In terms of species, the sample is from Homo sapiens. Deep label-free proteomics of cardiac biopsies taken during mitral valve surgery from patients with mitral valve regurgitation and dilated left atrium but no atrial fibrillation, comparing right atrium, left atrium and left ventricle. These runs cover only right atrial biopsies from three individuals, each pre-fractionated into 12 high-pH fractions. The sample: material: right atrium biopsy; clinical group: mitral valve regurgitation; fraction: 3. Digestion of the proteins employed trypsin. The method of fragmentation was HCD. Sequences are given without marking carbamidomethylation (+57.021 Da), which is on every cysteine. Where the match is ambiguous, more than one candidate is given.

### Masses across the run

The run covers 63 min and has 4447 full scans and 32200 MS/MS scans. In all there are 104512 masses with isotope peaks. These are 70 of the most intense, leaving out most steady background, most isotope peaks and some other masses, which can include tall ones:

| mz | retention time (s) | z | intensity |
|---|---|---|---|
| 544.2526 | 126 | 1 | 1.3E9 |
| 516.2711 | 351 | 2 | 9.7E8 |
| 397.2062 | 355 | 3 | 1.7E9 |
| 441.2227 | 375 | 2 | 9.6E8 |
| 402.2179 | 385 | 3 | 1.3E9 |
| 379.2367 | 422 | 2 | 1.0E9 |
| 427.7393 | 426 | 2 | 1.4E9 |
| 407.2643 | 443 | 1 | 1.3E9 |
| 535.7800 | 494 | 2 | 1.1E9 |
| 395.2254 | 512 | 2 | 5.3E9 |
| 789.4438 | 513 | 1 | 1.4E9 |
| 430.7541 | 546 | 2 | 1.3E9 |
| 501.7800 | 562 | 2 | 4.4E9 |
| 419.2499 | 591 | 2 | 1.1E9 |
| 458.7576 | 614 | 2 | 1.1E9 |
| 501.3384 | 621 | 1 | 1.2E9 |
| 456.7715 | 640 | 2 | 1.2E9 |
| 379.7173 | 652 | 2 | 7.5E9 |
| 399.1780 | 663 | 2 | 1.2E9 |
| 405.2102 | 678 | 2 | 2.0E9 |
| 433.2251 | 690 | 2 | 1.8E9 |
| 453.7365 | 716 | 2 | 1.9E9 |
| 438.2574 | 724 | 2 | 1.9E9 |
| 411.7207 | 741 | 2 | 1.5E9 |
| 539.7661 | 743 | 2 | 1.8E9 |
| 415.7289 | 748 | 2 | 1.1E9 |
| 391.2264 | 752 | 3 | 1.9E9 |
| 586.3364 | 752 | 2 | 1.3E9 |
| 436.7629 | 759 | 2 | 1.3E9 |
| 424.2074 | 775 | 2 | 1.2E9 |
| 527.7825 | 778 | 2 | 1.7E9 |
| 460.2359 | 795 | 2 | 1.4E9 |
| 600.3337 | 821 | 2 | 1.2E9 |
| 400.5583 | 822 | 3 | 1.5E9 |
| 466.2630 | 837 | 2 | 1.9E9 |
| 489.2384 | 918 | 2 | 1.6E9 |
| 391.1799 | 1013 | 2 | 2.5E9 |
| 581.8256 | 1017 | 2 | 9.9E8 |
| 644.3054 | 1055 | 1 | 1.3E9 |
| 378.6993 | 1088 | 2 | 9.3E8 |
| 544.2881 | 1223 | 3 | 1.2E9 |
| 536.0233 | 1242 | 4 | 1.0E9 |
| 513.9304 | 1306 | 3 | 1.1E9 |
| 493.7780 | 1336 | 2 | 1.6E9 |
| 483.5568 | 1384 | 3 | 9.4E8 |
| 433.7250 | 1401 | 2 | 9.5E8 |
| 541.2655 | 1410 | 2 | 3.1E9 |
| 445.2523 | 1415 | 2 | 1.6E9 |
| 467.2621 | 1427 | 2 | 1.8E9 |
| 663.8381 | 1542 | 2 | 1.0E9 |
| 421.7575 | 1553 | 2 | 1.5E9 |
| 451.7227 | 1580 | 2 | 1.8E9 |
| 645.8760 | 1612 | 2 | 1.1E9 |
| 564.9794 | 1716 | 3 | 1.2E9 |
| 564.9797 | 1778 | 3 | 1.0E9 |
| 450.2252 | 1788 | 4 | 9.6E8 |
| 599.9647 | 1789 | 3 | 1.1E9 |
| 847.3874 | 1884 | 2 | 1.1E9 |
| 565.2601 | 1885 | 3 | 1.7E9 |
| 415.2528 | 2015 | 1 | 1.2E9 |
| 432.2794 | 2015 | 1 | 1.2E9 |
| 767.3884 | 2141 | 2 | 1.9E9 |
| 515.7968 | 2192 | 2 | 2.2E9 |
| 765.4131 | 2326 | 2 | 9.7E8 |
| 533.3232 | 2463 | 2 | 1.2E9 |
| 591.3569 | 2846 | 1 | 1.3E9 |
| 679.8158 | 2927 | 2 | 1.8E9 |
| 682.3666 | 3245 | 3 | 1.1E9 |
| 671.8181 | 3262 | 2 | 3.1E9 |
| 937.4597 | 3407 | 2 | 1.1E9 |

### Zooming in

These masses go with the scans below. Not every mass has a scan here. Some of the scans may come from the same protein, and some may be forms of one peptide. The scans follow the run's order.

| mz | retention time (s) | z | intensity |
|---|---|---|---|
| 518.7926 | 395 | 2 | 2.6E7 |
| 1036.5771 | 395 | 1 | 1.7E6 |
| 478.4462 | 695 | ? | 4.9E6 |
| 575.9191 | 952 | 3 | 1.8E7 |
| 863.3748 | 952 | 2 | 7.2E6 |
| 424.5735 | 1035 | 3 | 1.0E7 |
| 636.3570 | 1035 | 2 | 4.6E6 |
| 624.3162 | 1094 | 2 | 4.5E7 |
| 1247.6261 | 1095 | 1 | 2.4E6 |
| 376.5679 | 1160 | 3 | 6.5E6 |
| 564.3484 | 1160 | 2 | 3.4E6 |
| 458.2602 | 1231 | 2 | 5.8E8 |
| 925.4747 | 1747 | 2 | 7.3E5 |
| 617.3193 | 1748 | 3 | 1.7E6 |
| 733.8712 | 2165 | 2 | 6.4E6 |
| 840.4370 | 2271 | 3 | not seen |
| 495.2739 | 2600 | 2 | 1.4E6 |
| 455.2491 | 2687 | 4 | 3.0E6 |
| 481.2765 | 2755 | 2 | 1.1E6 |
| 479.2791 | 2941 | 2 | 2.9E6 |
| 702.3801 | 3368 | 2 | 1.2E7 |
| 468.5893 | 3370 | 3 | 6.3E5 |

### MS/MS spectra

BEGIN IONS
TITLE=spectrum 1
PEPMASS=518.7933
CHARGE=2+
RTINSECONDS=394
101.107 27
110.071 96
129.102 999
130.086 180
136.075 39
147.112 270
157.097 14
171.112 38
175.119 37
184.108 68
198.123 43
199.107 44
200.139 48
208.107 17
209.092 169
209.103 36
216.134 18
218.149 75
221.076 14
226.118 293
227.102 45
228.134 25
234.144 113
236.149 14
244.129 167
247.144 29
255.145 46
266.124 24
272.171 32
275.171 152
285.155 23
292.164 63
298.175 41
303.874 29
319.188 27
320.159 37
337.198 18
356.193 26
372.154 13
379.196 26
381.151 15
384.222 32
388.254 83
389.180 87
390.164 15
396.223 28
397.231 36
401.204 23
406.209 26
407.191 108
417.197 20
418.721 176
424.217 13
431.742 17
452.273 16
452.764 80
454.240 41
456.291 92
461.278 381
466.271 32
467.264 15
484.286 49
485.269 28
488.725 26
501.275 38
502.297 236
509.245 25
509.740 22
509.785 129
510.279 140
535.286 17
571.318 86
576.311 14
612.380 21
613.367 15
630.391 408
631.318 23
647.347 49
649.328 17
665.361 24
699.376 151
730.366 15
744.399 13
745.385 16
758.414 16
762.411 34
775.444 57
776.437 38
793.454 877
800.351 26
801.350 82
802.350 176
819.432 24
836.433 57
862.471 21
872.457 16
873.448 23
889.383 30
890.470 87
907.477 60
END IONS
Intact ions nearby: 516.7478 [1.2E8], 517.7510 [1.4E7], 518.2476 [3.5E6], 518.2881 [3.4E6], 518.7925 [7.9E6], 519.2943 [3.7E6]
Top hit: DKYKNIGAK
Confidence in the match: firm
Could also be: none close
Protein: 60 kDa heat shock protein, mitochondrial (HSPD1, P10809)
Ion assignments: imm K at 101.11 | y1-H2O+ at 129.10 | y1-NH3+ at 130.09 | imm Y at 136.08 | y1+ at 147.11 | int(IG) at 171.11 | y2-H2O+ at 200.14 | a2+ at 216.13 | y2+ at 218.15 | b2-H2O+ at 226.12 | b2-NH3+ at 227.10 | int(NI) at 228.13 | b2+ at 244.13 | y3+ at 275.17 | int(NIG) at 285.16 | int(KY) at 292.16 | int(NIGA) at 356.19 | a3+ at 379.20 | y4+ at 388.25 | b3-H2O+ at 389.18 | b3-NH3+ at 390.16 | y7++ at 397.23 | int(YKN) at 406.21 | b3+ at 407.19 | y8-NH3++ at 452.76 | y8++ at 461.28 | y5-NH3+ at 485.27 | y5+ at 502.30 | parent-H2O++ at 509.79 | parent-NH3++ at 510.28 | b4+ at 535.29 | y6-NH3+ at 613.37 | y6+ at 630.39 | b5-H2O+ at 631.32 | b5+ at 649.33 | b6-H2O+ at 744.40 | b6-NH3+ at 745.39 | b6+ at 762.41 | y7+ at 793.45 | b7+ at 819.43 | a8+ at 862.47 | b8-H2O+ at 872.46 | b8-NH3+ at 873.45 | b8+ at 890.47

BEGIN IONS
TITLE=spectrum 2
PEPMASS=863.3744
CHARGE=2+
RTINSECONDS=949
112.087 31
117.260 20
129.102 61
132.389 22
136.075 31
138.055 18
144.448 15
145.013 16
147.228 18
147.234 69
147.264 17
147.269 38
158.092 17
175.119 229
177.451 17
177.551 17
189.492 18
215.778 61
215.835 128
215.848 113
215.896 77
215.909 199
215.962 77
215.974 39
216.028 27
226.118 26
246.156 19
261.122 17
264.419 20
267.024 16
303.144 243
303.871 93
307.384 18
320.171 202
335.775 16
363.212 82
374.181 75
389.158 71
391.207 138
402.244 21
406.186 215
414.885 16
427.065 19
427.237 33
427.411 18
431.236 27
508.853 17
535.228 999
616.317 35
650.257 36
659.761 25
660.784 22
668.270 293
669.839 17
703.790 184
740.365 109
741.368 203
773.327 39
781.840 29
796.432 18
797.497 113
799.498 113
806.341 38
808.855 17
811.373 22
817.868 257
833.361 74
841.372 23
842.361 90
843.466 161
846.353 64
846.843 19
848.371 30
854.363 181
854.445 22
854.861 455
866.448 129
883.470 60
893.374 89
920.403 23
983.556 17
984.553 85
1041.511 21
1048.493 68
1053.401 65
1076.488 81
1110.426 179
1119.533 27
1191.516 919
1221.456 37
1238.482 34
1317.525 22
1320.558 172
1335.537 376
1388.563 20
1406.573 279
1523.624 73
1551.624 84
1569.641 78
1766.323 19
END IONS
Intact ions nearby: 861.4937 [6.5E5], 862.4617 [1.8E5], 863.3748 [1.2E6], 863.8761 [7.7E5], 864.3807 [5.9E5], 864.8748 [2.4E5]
Top hit: YRAPQGCSGVDECAR
Confidence in the match: firm
Could also be: none close
Protein: Pre-B-cell leukemia transcription factor-interacting protein 1 (PBXIP1, Q96AQ6)
Ion assignments: imm R-NH3 at 112.09 | imm Y at 136.08 | y1-NH3+ at 158.09 | y1+ at 175.12 | int(PQ) at 226.12 | y2+ at 246.16 | b2-NH3+ at 303.14 | b2+ at 320.17 | a3+ at 363.21 | b3-NH3+ at 374.18 | y3-NH3+ at 389.16 | b3+ at 391.21 | y3+ at 406.19 | y4+ at 535.23 | b5+ at 616.32 | y5+ at 650.26 | y12-NH3++ at 659.76 | b12++ at 660.78 | y12++ at 668.27 | y13++ at 703.79 | y14-NH3++ at 773.33 | y14++ at 781.84 | y7+ at 806.34 | b7+ at 833.36 | parent-H2O++ at 854.36 | parent-NH3++ at 854.86 | y8+ at 893.37 | b8+ at 920.40 | a10+ at 1048.49 | y9+ at 1053.40 | b10+ at 1076.49 | y10+ at 1110.43 | b11+ at 1191.52 | y11-NH3+ at 1221.46 | y11+ at 1238.48 | y12-H2O+ at 1317.53 | b12+ at 1320.56 | y12+ at 1335.54 | y13-H2O+ at 1388.56 | y13+ at 1406.57 | a14+ at 1523.62 | b14+ at 1551.62

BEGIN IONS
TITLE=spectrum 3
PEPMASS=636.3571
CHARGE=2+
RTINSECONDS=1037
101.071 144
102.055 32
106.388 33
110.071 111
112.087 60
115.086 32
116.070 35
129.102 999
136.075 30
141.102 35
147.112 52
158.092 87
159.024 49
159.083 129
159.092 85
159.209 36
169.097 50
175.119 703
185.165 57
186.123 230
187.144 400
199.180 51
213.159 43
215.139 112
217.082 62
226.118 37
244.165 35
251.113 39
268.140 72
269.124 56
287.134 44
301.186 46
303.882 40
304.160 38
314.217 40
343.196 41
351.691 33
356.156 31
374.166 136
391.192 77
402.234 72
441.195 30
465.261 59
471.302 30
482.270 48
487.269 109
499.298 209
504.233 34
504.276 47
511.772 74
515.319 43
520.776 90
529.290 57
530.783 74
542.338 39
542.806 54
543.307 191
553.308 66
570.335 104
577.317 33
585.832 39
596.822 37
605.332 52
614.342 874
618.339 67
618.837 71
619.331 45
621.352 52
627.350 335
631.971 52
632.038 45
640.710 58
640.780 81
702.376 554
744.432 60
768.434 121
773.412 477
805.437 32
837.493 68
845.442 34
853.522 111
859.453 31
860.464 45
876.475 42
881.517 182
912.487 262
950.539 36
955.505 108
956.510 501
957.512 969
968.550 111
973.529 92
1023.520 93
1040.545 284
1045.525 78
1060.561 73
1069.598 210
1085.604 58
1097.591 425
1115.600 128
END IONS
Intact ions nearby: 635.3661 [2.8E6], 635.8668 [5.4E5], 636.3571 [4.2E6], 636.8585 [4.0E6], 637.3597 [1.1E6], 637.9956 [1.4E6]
Top hit: TLQRAPTISER
Confidence in the match: firm
Could also be: none close
Protein: Serine/threonine-protein kinase OSR1 (OXSR1, O95747)
Ion assignments: imm Q at 101.07 | imm E at 102.06 | imm R-NH3 at 112.09 | int(AP-CO) at 141.10 | y1-NH3+ at 158.09 | int(AP) at 169.10 | y1+ at 175.12 | a2+ at 187.14 | b2+ at 215.14 | int(SE) at 217.08 | y2-NH3+ at 287.13 | y2+ at 304.16 | b3+ at 343.20 | y6++ at 351.69 | y3-NH3+ at 374.17 | y3+ at 391.19 | y8++ at 465.26 | a4+ at 471.30 | b4-NH3+ at 482.27 | b4+ at 499.30 | y4+ at 504.28 | y9-NH3++ at 520.78 | y9++ at 529.29 | a5+ at 542.34 | b5-NH3+ at 553.31 | b5+ at 570.34 | y10-NH3++ at 577.32 | y10++ at 585.83 | parent-H2O++ at 627.35 | y6+ at 702.38 | b7+ at 768.43 | y7+ at 773.41 | a8+ at 853.52 | b8+ at 881.52 | y8-NH3+ at 912.49 | b9-H2O+ at 950.54 | b9+ at 968.55 | y9-NH3+ at 1040.55 | a10+ at 1069.60 | b10+ at 1097.59
Probable second peptide in the scan: GKKPDIDITGPK, charge 2, m/z 634.86; its peaks: y1+ at 147.11 | b2+ at 186.12 | y2+ at 244.17 | y3+ at 301.19 | b3+ at 314.22 | y4+ at 402.23 | y5+ at 515.32 | y9+ at 955.51

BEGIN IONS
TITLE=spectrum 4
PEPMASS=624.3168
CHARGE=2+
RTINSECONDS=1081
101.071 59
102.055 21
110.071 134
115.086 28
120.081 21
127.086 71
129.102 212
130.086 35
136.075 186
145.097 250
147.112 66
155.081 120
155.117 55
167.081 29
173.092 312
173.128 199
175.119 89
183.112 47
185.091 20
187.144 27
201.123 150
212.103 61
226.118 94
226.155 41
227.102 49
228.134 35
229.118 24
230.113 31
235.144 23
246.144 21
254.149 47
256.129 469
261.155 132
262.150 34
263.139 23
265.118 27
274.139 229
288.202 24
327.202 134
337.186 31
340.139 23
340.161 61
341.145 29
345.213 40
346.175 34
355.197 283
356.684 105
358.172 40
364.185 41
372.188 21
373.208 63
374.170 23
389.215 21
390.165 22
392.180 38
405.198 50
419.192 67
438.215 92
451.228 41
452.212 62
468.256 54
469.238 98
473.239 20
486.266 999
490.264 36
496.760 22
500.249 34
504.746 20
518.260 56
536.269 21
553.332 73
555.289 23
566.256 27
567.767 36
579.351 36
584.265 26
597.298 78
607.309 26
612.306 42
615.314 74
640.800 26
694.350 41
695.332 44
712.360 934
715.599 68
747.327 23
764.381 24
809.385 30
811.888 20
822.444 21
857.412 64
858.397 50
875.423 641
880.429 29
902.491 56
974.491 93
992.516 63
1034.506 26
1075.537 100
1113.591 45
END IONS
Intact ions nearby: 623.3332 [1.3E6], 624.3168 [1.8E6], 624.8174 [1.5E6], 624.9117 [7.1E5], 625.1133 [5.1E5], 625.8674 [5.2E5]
Top hit: TATVYPEPQNK
Confidence in the match: firm
Could also be: none close
Protein: NADP-dependent malic enzyme (ME1, P48163)
Ion assignments: imm Q at 101.07 | imm E at 102.06 | y1-H2O+ at 129.10 | y1-NH3+ at 130.09 | imm Y at 136.08 | a2+ at 145.10 | y1+ at 147.11 | b2-H2O+ at 155.08 | b2+ at 173.09 | int(TV-CO) at 173.13 | int(TV-H2O) at 183.11 | int(TV) at 201.12 | int(PQ) at 226.12 | int(PE) at 227.10 | int(VY-CO) at 235.14 | a3+ at 246.14 | b3-H2O+ at 256.13 | y2+ at 261.16 | int(VY) at 263.14 | b3+ at 274.14 | int(PQN) at 340.16 | a4+ at 345.21 | int(TVY-H2O) at 346.18 | b4-H2O+ at 355.20 | y6++ at 356.68 | int(TVY) at 364.19 | y3-NH3+ at 372.19 | b4+ at 373.21 | y3+ at 389.22 | int(YPE) at 390.17 | y7++ at 438.22 | int(PEPQ) at 452.21 | y4-H2O+ at 468.26 | y4-NH3+ at 469.24 | y4+ at 486.27 | b5-H2O+ at 518.26 | b5+ at 536.27 | int(PEPQN) at 566.26 | y5-H2O+ at 597.30 | y5+ at 615.31 | y6-H2O+ at 694.35 | y6-NH3+ at 695.33 | y6+ at 712.36 | y7-H2O+ at 857.41 | y7-NH3+ at 858.40 | y7+ at 875.42 | y8+ at 974.49 | y9+ at 1075.54

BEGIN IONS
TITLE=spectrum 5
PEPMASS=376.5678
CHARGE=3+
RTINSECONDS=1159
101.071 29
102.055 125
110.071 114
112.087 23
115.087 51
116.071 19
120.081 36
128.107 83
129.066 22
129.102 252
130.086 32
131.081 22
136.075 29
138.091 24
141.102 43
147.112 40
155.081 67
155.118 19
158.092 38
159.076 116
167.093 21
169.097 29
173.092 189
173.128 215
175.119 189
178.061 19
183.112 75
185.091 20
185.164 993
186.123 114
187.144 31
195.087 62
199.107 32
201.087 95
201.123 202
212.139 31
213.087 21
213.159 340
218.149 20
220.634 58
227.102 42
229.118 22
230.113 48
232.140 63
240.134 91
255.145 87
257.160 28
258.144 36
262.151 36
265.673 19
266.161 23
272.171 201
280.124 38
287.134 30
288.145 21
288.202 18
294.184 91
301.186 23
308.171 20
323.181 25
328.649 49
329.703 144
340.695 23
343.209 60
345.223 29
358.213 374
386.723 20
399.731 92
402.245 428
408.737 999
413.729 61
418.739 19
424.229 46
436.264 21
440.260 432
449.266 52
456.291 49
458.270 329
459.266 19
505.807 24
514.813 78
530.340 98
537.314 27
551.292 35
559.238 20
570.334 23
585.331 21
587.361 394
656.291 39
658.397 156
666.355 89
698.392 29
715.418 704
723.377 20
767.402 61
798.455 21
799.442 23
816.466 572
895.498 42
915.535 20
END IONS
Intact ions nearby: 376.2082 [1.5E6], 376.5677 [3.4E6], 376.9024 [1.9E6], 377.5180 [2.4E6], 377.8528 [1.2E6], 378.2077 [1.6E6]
Top hit: VLVTGAGKGIGR
Confidence in the match: firm
Could also be: none close
Protein: L-xylulose reductase (DCXR, Q7Z4W1)
Ion assignments: int(GA-CO) at 101.07 | imm R-NH3 at 112.09 | int(GA) at 129.07 | int(TG-CO) at 131.08 | y1-NH3+ at 158.09 | int(TG) at 159.08 | int(VT-CO) at 173.13 | y1+ at 175.12 | int(VT-H2O) at 183.11 | a2+ at 185.16 | int(GK) at 186.12 | int(VT) at 201.12 | b2+ at 213.16 | int(TGA) at 230.11 | y2+ at 232.14 | int(VTG-H2O) at 240.13 | y5-NH3++ at 257.16 | int(VTG) at 258.14 | y5++ at 265.67 | int(TGAG) at 287.13 | y6++ at 294.18 | y7++ at 329.70 | y3+ at 345.22 | y8++ at 358.21 | y9-H2O++ at 399.73 | y4+ at 402.25 | y9++ at 408.74 | y10-H2O++ at 449.27 | y10++ at 458.27 | y11-H2O++ at 505.81 | y11++ at 514.81 | y5+ at 530.34 | y6-NH3+ at 570.33 | y6+ at 587.36 | y7+ at 658.40 | y8-NH3+ at 698.39 | y8+ at 715.42 | y9-H2O+ at 798.46 | y9-NH3+ at 799.44 | y9+ at 816.47 | y10+ at 915.54

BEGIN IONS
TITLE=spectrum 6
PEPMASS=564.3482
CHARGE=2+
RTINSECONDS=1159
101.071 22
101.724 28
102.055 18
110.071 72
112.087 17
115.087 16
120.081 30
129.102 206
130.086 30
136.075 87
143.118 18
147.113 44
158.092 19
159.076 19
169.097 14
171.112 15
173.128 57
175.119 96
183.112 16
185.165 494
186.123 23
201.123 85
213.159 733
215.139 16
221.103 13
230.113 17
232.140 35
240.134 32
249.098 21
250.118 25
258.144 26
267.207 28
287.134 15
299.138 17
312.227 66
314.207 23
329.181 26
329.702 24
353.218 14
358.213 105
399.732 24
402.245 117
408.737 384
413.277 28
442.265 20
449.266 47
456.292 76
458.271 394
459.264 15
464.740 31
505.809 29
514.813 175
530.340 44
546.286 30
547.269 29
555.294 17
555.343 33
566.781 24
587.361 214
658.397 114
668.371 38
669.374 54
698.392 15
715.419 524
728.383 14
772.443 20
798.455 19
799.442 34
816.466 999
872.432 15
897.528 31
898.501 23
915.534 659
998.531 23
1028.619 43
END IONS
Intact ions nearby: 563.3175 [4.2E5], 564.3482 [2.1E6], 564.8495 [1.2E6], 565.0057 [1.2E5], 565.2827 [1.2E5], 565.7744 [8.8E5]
The same neutral mass as scan 5, in a different charge state and at about the same time. Shared peaks include that scan's y7++, y8+, y8++, y9+, y9++, y10+, y10++ and y11++.
Top hit: VLVTGAGKGIGR
Confidence in the match: firm
Could also be: none close
Protein: L-xylulose reductase (DCXR, Q7Z4W1)
Ion assignments: imm R-NH3 at 112.09 | int(GI-CO) at 143.12 | y1-NH3+ at 158.09 | int(TG) at 159.08 | int(GI) at 171.11 | int(VT-CO) at 173.13 | y1+ at 175.12 | int(VT-H2O) at 183.11 | a2+ at 185.17 | int(GK) at 186.12 | int(VT) at 201.12 | b2+ at 213.16 | int(TGA) at 230.11 | y2+ at 232.14 | int(VTG-H2O) at 240.13 | int(VTG) at 258.14 | int(TGAG) at 287.13 | b3+ at 312.23 | int(LVT) at 314.21 | int(VTGA) at 329.18 | y7++ at 329.70 | y8++ at 358.21 | y9-H2O++ at 399.73 | y4+ at 402.25 | y9++ at 408.74 | b4+ at 413.28 | y10-H2O++ at 449.27 | y10++ at 458.27 | y11-H2O++ at 505.81 | y11++ at 514.81 | y5+ at 530.34 | parent-H2O++ at 555.34 | y6+ at 587.36 | y7+ at 658.40 | y8-NH3+ at 698.39 | y8+ at 715.42 | y9-H2O+ at 798.46 | y9-NH3+ at 799.44 | y9+ at 816.47 | y10-H2O+ at 897.53 | y10-NH3+ at 898.50 | y10+ at 915.53 | y11+ at 1028.62

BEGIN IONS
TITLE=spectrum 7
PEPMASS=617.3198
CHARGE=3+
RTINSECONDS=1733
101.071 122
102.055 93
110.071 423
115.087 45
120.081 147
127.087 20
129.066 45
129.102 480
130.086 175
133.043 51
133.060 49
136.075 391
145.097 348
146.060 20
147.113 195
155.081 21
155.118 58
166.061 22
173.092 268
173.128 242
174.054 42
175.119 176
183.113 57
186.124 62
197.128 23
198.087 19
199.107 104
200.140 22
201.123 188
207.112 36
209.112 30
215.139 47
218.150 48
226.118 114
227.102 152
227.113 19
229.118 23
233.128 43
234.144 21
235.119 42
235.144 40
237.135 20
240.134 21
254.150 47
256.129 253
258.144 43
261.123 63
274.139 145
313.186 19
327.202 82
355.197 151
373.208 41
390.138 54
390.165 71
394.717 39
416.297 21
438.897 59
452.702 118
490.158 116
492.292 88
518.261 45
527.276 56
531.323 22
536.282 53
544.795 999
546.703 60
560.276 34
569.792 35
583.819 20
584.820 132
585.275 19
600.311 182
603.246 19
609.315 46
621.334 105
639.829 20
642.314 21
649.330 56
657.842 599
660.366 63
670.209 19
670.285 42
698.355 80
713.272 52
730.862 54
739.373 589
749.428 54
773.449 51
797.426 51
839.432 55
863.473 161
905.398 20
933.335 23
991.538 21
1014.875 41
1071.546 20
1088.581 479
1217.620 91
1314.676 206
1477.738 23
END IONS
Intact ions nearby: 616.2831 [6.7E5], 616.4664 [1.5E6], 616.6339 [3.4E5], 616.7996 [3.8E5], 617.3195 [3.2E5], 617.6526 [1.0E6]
Relative to scan 4, this peptide measures about 602.32 Da heavier. Shared peaks include scan 4's b2+, b3+ and b4+. Shifted by that mass: that scan's y1+ to 749.43 (y6+ here), y2+ to 863.47 (y7+ here), y3+ to 991.54 (y8+ here), y4+ to 1088.58 (y9+ here), y5+ to 1217.62 (y10+ here).
Top hit: TATVYPEPQNKEAFVR
Confidence in the match: firm
Could also be: none close
Protein: NADP-dependent malic enzyme (ME1, P48163)
Ion assignments: imm Q at 101.07 | imm E at 102.06 | imm F at 120.08 | imm Y at 136.08 | a2+ at 145.10 | b2-H2O+ at 155.08 | b2+ at 173.09 | int(TV-CO) at 173.13 | y1+ at 175.12 | int(TV-H2O) at 183.11 | int(PE-CO) at 199.11 | int(TV) at 201.12 | int(PQ) at 226.12 | int(PE) at 227.10 | int(YP-CO) at 233.13 | int(KE-H2O) at 240.13 | b3-H2O+ at 256.13 | int(KE) at 258.14 | int(YP) at 261.12 | b3+ at 274.14 | b4-H2O+ at 355.20 | b4+ at 373.21 | int(YPE) at 390.17 | y4+ at 492.29 | b5-H2O+ at 518.26 | y9++ at 544.80 | y10-H2O++ at 600.31 | y10++ at 609.32 | y5+ at 621.33 | y11-NH3++ at 649.33 | y11++ at 657.84 | y12-NH3++ at 730.86 | y12++ at 739.37 | y6+ at 749.43 | y14++ at 839.43 | y7+ at 863.47 | y8+ at 991.54 | y9+ at 1088.58 | y10+ at 1217.62 | y11+ at 1314.68 | y12+ at 1477.74

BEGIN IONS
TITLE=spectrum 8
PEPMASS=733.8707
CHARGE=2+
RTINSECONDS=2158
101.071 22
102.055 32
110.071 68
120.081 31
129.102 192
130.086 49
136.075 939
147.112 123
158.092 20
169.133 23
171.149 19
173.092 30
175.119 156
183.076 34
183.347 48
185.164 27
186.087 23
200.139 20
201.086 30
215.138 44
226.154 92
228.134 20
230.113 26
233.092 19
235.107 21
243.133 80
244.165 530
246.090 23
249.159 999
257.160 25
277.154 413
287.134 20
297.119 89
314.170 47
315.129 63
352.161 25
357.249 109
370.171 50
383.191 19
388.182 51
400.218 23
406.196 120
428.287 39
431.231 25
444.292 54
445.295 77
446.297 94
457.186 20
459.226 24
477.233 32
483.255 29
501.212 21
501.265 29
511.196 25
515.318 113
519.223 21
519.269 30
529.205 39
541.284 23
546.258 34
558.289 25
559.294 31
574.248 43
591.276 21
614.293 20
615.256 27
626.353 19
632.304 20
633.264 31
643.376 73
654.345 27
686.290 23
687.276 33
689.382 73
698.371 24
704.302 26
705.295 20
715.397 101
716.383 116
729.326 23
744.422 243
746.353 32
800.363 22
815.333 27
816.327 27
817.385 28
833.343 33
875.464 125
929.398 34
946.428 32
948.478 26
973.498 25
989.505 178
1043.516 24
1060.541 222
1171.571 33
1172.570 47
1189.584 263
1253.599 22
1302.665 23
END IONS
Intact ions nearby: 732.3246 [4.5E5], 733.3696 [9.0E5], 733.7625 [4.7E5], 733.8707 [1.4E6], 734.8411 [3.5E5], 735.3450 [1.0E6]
Top hit: no peptide assigned

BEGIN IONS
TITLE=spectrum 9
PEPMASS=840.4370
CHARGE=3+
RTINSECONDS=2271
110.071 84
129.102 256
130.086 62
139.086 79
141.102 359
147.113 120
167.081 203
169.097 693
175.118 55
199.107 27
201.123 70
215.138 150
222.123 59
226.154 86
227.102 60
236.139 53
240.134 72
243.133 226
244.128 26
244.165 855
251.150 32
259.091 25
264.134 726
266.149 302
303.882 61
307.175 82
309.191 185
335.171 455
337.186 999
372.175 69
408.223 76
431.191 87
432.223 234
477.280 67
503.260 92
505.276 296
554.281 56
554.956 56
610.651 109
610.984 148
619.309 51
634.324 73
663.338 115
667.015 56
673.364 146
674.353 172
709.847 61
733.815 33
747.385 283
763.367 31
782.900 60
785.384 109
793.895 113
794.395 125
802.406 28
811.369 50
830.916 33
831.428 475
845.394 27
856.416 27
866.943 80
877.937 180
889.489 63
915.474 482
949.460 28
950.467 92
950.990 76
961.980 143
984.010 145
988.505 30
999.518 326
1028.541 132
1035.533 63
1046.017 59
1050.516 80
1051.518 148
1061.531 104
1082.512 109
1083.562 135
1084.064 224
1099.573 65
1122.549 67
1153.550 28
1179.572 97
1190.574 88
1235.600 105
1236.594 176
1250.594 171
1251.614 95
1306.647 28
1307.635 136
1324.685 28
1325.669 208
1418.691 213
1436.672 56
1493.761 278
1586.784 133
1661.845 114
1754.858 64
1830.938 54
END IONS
Top hit: no reliable match

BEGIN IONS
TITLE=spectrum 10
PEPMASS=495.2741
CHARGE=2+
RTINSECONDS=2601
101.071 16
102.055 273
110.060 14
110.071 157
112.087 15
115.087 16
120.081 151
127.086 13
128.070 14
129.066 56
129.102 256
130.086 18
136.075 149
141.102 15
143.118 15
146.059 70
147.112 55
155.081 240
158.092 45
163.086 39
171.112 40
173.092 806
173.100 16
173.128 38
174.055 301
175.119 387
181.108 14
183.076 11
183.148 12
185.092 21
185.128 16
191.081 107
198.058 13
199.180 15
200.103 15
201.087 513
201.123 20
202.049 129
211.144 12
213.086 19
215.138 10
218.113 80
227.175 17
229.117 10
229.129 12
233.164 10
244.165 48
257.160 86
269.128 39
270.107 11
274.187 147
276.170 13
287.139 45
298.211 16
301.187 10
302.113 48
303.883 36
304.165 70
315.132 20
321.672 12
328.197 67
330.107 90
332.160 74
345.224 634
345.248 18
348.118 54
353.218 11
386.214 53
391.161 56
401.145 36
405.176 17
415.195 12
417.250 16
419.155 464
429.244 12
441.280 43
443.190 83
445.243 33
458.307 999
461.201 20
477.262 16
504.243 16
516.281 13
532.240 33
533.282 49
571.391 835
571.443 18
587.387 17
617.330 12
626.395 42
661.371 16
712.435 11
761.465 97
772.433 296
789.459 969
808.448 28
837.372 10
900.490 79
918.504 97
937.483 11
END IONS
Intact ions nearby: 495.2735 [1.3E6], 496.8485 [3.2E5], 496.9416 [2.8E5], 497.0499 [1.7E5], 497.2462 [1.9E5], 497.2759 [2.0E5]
Top hit: AEW(+31.99)LLAVR
Confidence in the match: good
Could also be: none close
Protein: L-aminoadipate-semialdehyde dehydrogenase-phosphopantetheinyl transferase (AASDHPPT, Q9NRN7)
Ion assignments: imm E at 102.06 | imm R-NH3 at 112.09 | int(AV-CO) at 143.12 | y1-NH3+ at 158.09 | int(AV) at 171.11 | a2+ at 173.09 | y1+ at 175.12 | b2-H2O+ at 183.08 | int(LA) at 185.13 | int(LL-CO) at 199.18 | b2+ at 201.09 | int(LL) at 227.18 | y2-NH3+ at 257.16 | y2+ at 274.19 | int(LLA) at 298.21 | int(W(+31.99)L-CO) at 304.17 | y3-NH3+ at 328.20 | int(EW(+31.99)-H2O) at 330.11 | int(W(+31.99)L) at 332.16 | y3+ at 345.22 | int(EW(+31.99)) at 348.12 | a3+ at 391.16 | b3-H2O+ at 401.15 | b3+ at 419.16 | y4-NH3+ at 441.28 | int(EW(+31.99)L-H2O) at 443.19 | int(W(+31.99)LL) at 445.24 | y4+ at 458.31 | int(EW(+31.99)L) at 461.20 | a4+ at 504.24 | int(W(+31.99)LLA) at 516.28 | b4+ at 532.24 | y5+ at 571.39 | y6-NH3+ at 772.43 | y6+ at 789.46 | y7-H2O+ at 900.49 | y7+ at 918.50

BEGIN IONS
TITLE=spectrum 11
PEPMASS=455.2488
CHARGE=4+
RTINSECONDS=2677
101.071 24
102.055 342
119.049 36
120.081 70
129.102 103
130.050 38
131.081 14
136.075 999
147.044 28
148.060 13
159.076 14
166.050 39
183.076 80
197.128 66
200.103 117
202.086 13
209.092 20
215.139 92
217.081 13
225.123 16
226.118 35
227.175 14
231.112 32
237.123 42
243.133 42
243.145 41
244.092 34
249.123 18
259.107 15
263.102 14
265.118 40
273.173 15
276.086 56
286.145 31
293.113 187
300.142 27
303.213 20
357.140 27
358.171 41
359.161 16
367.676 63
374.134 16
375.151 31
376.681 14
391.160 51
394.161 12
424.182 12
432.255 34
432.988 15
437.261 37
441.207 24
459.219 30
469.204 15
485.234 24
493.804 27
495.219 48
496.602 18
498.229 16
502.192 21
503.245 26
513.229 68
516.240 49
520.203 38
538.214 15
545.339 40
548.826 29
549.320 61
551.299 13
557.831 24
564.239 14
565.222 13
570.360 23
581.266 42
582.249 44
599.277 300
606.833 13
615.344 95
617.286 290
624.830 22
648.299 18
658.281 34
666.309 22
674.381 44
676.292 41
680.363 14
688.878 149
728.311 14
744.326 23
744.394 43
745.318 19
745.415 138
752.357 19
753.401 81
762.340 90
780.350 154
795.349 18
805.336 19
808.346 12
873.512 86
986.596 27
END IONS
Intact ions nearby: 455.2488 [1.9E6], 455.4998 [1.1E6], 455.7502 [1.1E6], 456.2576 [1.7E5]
Top hit: no reliable match

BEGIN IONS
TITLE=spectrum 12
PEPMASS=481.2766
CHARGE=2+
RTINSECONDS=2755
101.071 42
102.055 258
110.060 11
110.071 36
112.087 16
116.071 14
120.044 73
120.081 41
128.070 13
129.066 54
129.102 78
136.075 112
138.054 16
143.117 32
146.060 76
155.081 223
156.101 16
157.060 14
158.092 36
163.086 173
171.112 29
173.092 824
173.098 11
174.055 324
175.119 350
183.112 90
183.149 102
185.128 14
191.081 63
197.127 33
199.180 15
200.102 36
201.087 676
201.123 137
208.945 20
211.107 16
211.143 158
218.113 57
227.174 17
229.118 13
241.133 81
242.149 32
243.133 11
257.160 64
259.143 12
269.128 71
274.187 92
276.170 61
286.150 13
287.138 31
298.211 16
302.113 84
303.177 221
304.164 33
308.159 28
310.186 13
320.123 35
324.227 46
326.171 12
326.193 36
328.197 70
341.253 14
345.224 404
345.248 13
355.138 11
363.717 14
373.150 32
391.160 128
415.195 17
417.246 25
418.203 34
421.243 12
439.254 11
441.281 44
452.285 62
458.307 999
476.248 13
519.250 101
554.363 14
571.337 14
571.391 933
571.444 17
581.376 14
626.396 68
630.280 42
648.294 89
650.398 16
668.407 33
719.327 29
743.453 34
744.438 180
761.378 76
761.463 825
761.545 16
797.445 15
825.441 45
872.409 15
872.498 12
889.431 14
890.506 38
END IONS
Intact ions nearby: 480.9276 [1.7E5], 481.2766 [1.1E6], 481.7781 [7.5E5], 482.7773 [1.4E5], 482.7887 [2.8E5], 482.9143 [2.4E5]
Compared with scan 10, the neutral mass is about 28.00 Da lighter. The peaks in common include that scan's b2+, y1+, y2+, y3+, y4+ and y5+. Shifted by that mass: that scan's b3+ to 391.16, y6+ to 761.46, y7+ to 890.51.
Top hit: AEW(+3.99)LLAVR
Confidence in the match: good
Could also be: none close
Protein: L-aminoadipate-semialdehyde dehydrogenase-phosphopantetheinyl transferase (AASDHPPT, Q9NRN7)
Ion assignments: imm E at 102.06 | imm R-NH3 at 112.09 | int(AV-CO) at 143.12 | y1-NH3+ at 158.09 | int(AV) at 171.11 | a2+ at 173.09 | y1+ at 175.12 | int(LA) at 185.13 | int(LL-CO) at 199.18 | b2+ at 201.09 | int(LL) at 227.17 | y2-NH3+ at 257.16 | y2+ at 274.19 | int(W(+3.99)L-CO) at 276.17 | int(LLA) at 298.21 | int(EW(+3.99)-H2O) at 302.11 | int(W(+3.99)L) at 304.16 | int(EW(+3.99)) at 320.12 | y3-NH3+ at 328.20 | y3+ at 345.22 | b3-H2O+ at 373.15 | b3+ at 391.16 | int(W(+3.99)LL) at 417.25 | y4-NH3+ at 441.28 | y4+ at 458.31 | y5-NH3+ at 554.36 | y5+ at 571.39 | y6-NH3+ at 744.44 | y6+ at 761.46 | y7-H2O+ at 872.50 | y7+ at 890.51

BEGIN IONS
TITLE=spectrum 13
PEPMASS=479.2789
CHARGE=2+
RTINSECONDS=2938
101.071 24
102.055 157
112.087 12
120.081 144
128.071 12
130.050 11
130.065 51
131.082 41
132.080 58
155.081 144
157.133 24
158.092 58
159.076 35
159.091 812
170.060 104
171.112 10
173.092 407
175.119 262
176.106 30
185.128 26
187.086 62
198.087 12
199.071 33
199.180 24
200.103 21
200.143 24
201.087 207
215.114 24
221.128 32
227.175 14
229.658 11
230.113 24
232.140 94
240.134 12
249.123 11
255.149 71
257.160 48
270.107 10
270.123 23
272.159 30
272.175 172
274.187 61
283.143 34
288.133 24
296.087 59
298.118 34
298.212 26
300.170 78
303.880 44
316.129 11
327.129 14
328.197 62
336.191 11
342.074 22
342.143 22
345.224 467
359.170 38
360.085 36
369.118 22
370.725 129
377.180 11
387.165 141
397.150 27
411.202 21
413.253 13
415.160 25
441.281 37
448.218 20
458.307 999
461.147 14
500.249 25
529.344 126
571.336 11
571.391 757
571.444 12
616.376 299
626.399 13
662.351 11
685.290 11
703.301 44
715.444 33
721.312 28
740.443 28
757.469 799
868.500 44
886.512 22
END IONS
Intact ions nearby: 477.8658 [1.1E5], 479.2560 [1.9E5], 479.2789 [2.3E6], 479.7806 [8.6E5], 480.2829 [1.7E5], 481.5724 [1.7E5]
Against scan 12, this peptide measures about 4.00 Da lighter. Recurring here: scan 12's b2+, y1+, y2+, y3+, y4+ and y5+. Moved by the same mass: that scan's b3+ to 387.17, y6+ to 757.47, y7+ to 886.51.
Top hit: AEWLLAVR
Confidence in the match: firm
Could also be: none close
Protein: L-aminoadipate-semialdehyde dehydrogenase-phosphopantetheinyl transferase (AASDHPPT, Q9NRN7)
Ion assignments: imm E at 102.06 | imm R-NH3 at 112.09 | int(LA-CO) at 157.13 | y1-NH3+ at 158.09 | imm W at 159.09 | int(AV) at 171.11 | a2+ at 173.09 | y1+ at 175.12 | int(LA) at 185.13 | int(LL-CO) at 199.18 | b2+ at 201.09 | int(LL) at 227.18 | y4++ at 229.66 | y2-NH3+ at 257.16 | int(WL-CO) at 272.18 | y2+ at 274.19 | int(EW-CO) at 288.13 | int(EW-H2O) at 298.12 | int(LLA) at 298.21 | int(WL) at 300.17 | int(EW) at 316.13 | y3-NH3+ at 328.20 | y3+ at 345.22 | a3+ at 359.17 | y6-NH3++ at 370.73 | b3+ at 387.17 | int(WLL) at 413.25 | y4-NH3+ at 441.28 | y4+ at 458.31 | b4+ at 500.25 | y5+ at 571.39 | y6-NH3+ at 740.44 | y6+ at 757.47 | y7-H2O+ at 868.50 | y7+ at 886.51

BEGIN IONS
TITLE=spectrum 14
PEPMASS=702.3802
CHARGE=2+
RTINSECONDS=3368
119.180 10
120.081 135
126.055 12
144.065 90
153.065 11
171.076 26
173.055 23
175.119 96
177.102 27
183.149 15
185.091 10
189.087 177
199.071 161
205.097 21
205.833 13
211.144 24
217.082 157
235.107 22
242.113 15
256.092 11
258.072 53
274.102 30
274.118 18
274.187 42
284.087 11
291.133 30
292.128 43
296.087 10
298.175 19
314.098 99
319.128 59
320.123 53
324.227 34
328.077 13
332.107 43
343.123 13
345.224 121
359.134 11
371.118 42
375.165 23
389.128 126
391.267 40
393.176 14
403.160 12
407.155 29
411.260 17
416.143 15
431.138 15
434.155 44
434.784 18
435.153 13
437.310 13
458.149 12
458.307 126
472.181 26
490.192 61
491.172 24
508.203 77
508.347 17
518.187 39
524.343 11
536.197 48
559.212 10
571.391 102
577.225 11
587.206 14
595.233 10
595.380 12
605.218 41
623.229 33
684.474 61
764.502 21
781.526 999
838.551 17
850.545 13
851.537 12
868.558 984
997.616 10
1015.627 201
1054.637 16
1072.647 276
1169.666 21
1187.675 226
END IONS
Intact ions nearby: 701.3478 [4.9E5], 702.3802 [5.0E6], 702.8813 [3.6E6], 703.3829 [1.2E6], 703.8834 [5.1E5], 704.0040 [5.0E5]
Top hit: DTDGFSPLLLAVR
Confidence in the match: firm
Could also be: none close
Protein: 60 kDa lysophospholipase (ASPG, Q86U10)
Ion assignments: imm F at 120.08 | int(DG) at 173.06 | y1+ at 175.12 | int(GF-CO) at 177.10 | int(PL-CO) at 183.15 | int(SP) at 185.09 | a2+ at 189.09 | b2-H2O+ at 199.07 | int(GF) at 205.10 | int(PL) at 211.14 | b2+ at 217.08 | int(FS) at 235.11 | int(TDG-H2O) at 256.09 | int(TDG) at 274.10 | int(GFS-H2O) at 274.12 | y2+ at 274.19 | int(GFS) at 292.13 | int(SPL) at 298.18 | b3-H2O+ at 314.10 | int(DGF) at 320.12 | int(PLL) at 324.23 | b3+ at 332.11 | y3+ at 345.22 | b4-H2O+ at 371.12 | b4+ at 389.13 | y7++ at 391.27 | int(DGFS) at 407.16 | int(SPLL) at 411.26 | y8++ at 434.78 | int(PLLL) at 437.31 | y4+ at 458.31 | a5+ at 508.20 | int(PLLLA) at 508.35 | b5-H2O+ at 518.19 | b5+ at 536.20 | y5+ at 571.39 | a6+ at 595.23 | b6-H2O+ at 605.22 | b6+ at 623.23 | y6+ at 684.47 | y7-NH3+ at 764.50 | y7+ at 781.53 | y8-H2O+ at 850.55 | y8-NH3+ at 851.54 | y8+ at 868.56 | y9-H2O+ at 997.62 | y9+ at 1015.63 | y10-H2O+ at 1054.64 | y10+ at 1072.65 | y11-H2O+ at 1169.67 | y11+ at 1187.68

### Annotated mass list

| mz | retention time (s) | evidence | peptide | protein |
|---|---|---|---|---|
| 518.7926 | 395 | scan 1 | DKYKNIGAK | HSPD1 |
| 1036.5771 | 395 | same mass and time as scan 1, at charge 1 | DKYKNIGAK | HSPD1 |
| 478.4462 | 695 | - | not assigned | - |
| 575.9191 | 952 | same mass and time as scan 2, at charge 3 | YRAPQGCSGVDECAR | PBXIP1 |
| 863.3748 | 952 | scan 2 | YRAPQGCSGVDECAR | PBXIP1 |
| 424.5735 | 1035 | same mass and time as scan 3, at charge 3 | TLQRAPTISER | OXSR1 |
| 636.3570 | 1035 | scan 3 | TLQRAPTISER | OXSR1 |
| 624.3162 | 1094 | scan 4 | TATVYPEPQNK | ME1 |
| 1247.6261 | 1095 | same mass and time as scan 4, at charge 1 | TATVYPEPQNK | ME1 |
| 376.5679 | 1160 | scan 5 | VLVTGAGKGIGR | DCXR |
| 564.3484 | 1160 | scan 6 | VLVTGAGKGIGR | DCXR |
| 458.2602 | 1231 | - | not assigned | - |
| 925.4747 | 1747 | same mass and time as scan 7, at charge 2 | TATVYPEPQNKEAFVR | ME1 |
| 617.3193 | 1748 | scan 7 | TATVYPEPQNKEAFVR | ME1 |
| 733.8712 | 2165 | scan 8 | not assigned | - |
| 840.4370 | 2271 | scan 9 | not assigned | - |
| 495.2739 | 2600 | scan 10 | AEW(+31.99)LLAVR | AASDHPPT |
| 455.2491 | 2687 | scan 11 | not assigned | - |
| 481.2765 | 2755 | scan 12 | AEW(+3.99)LLAVR | AASDHPPT |
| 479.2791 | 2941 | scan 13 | AEWLLAVR | AASDHPPT |
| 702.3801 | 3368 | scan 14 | DTDGFSPLLLAVR | ASPG |
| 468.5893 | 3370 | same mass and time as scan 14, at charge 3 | DTDGFSPLLLAVR | ASPG |

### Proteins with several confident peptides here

- Scans 4 and 7: 2 peptides of NADP-dependent malic enzyme (ME1, P48163). These scans cover residues 526-541 of its 572 residues.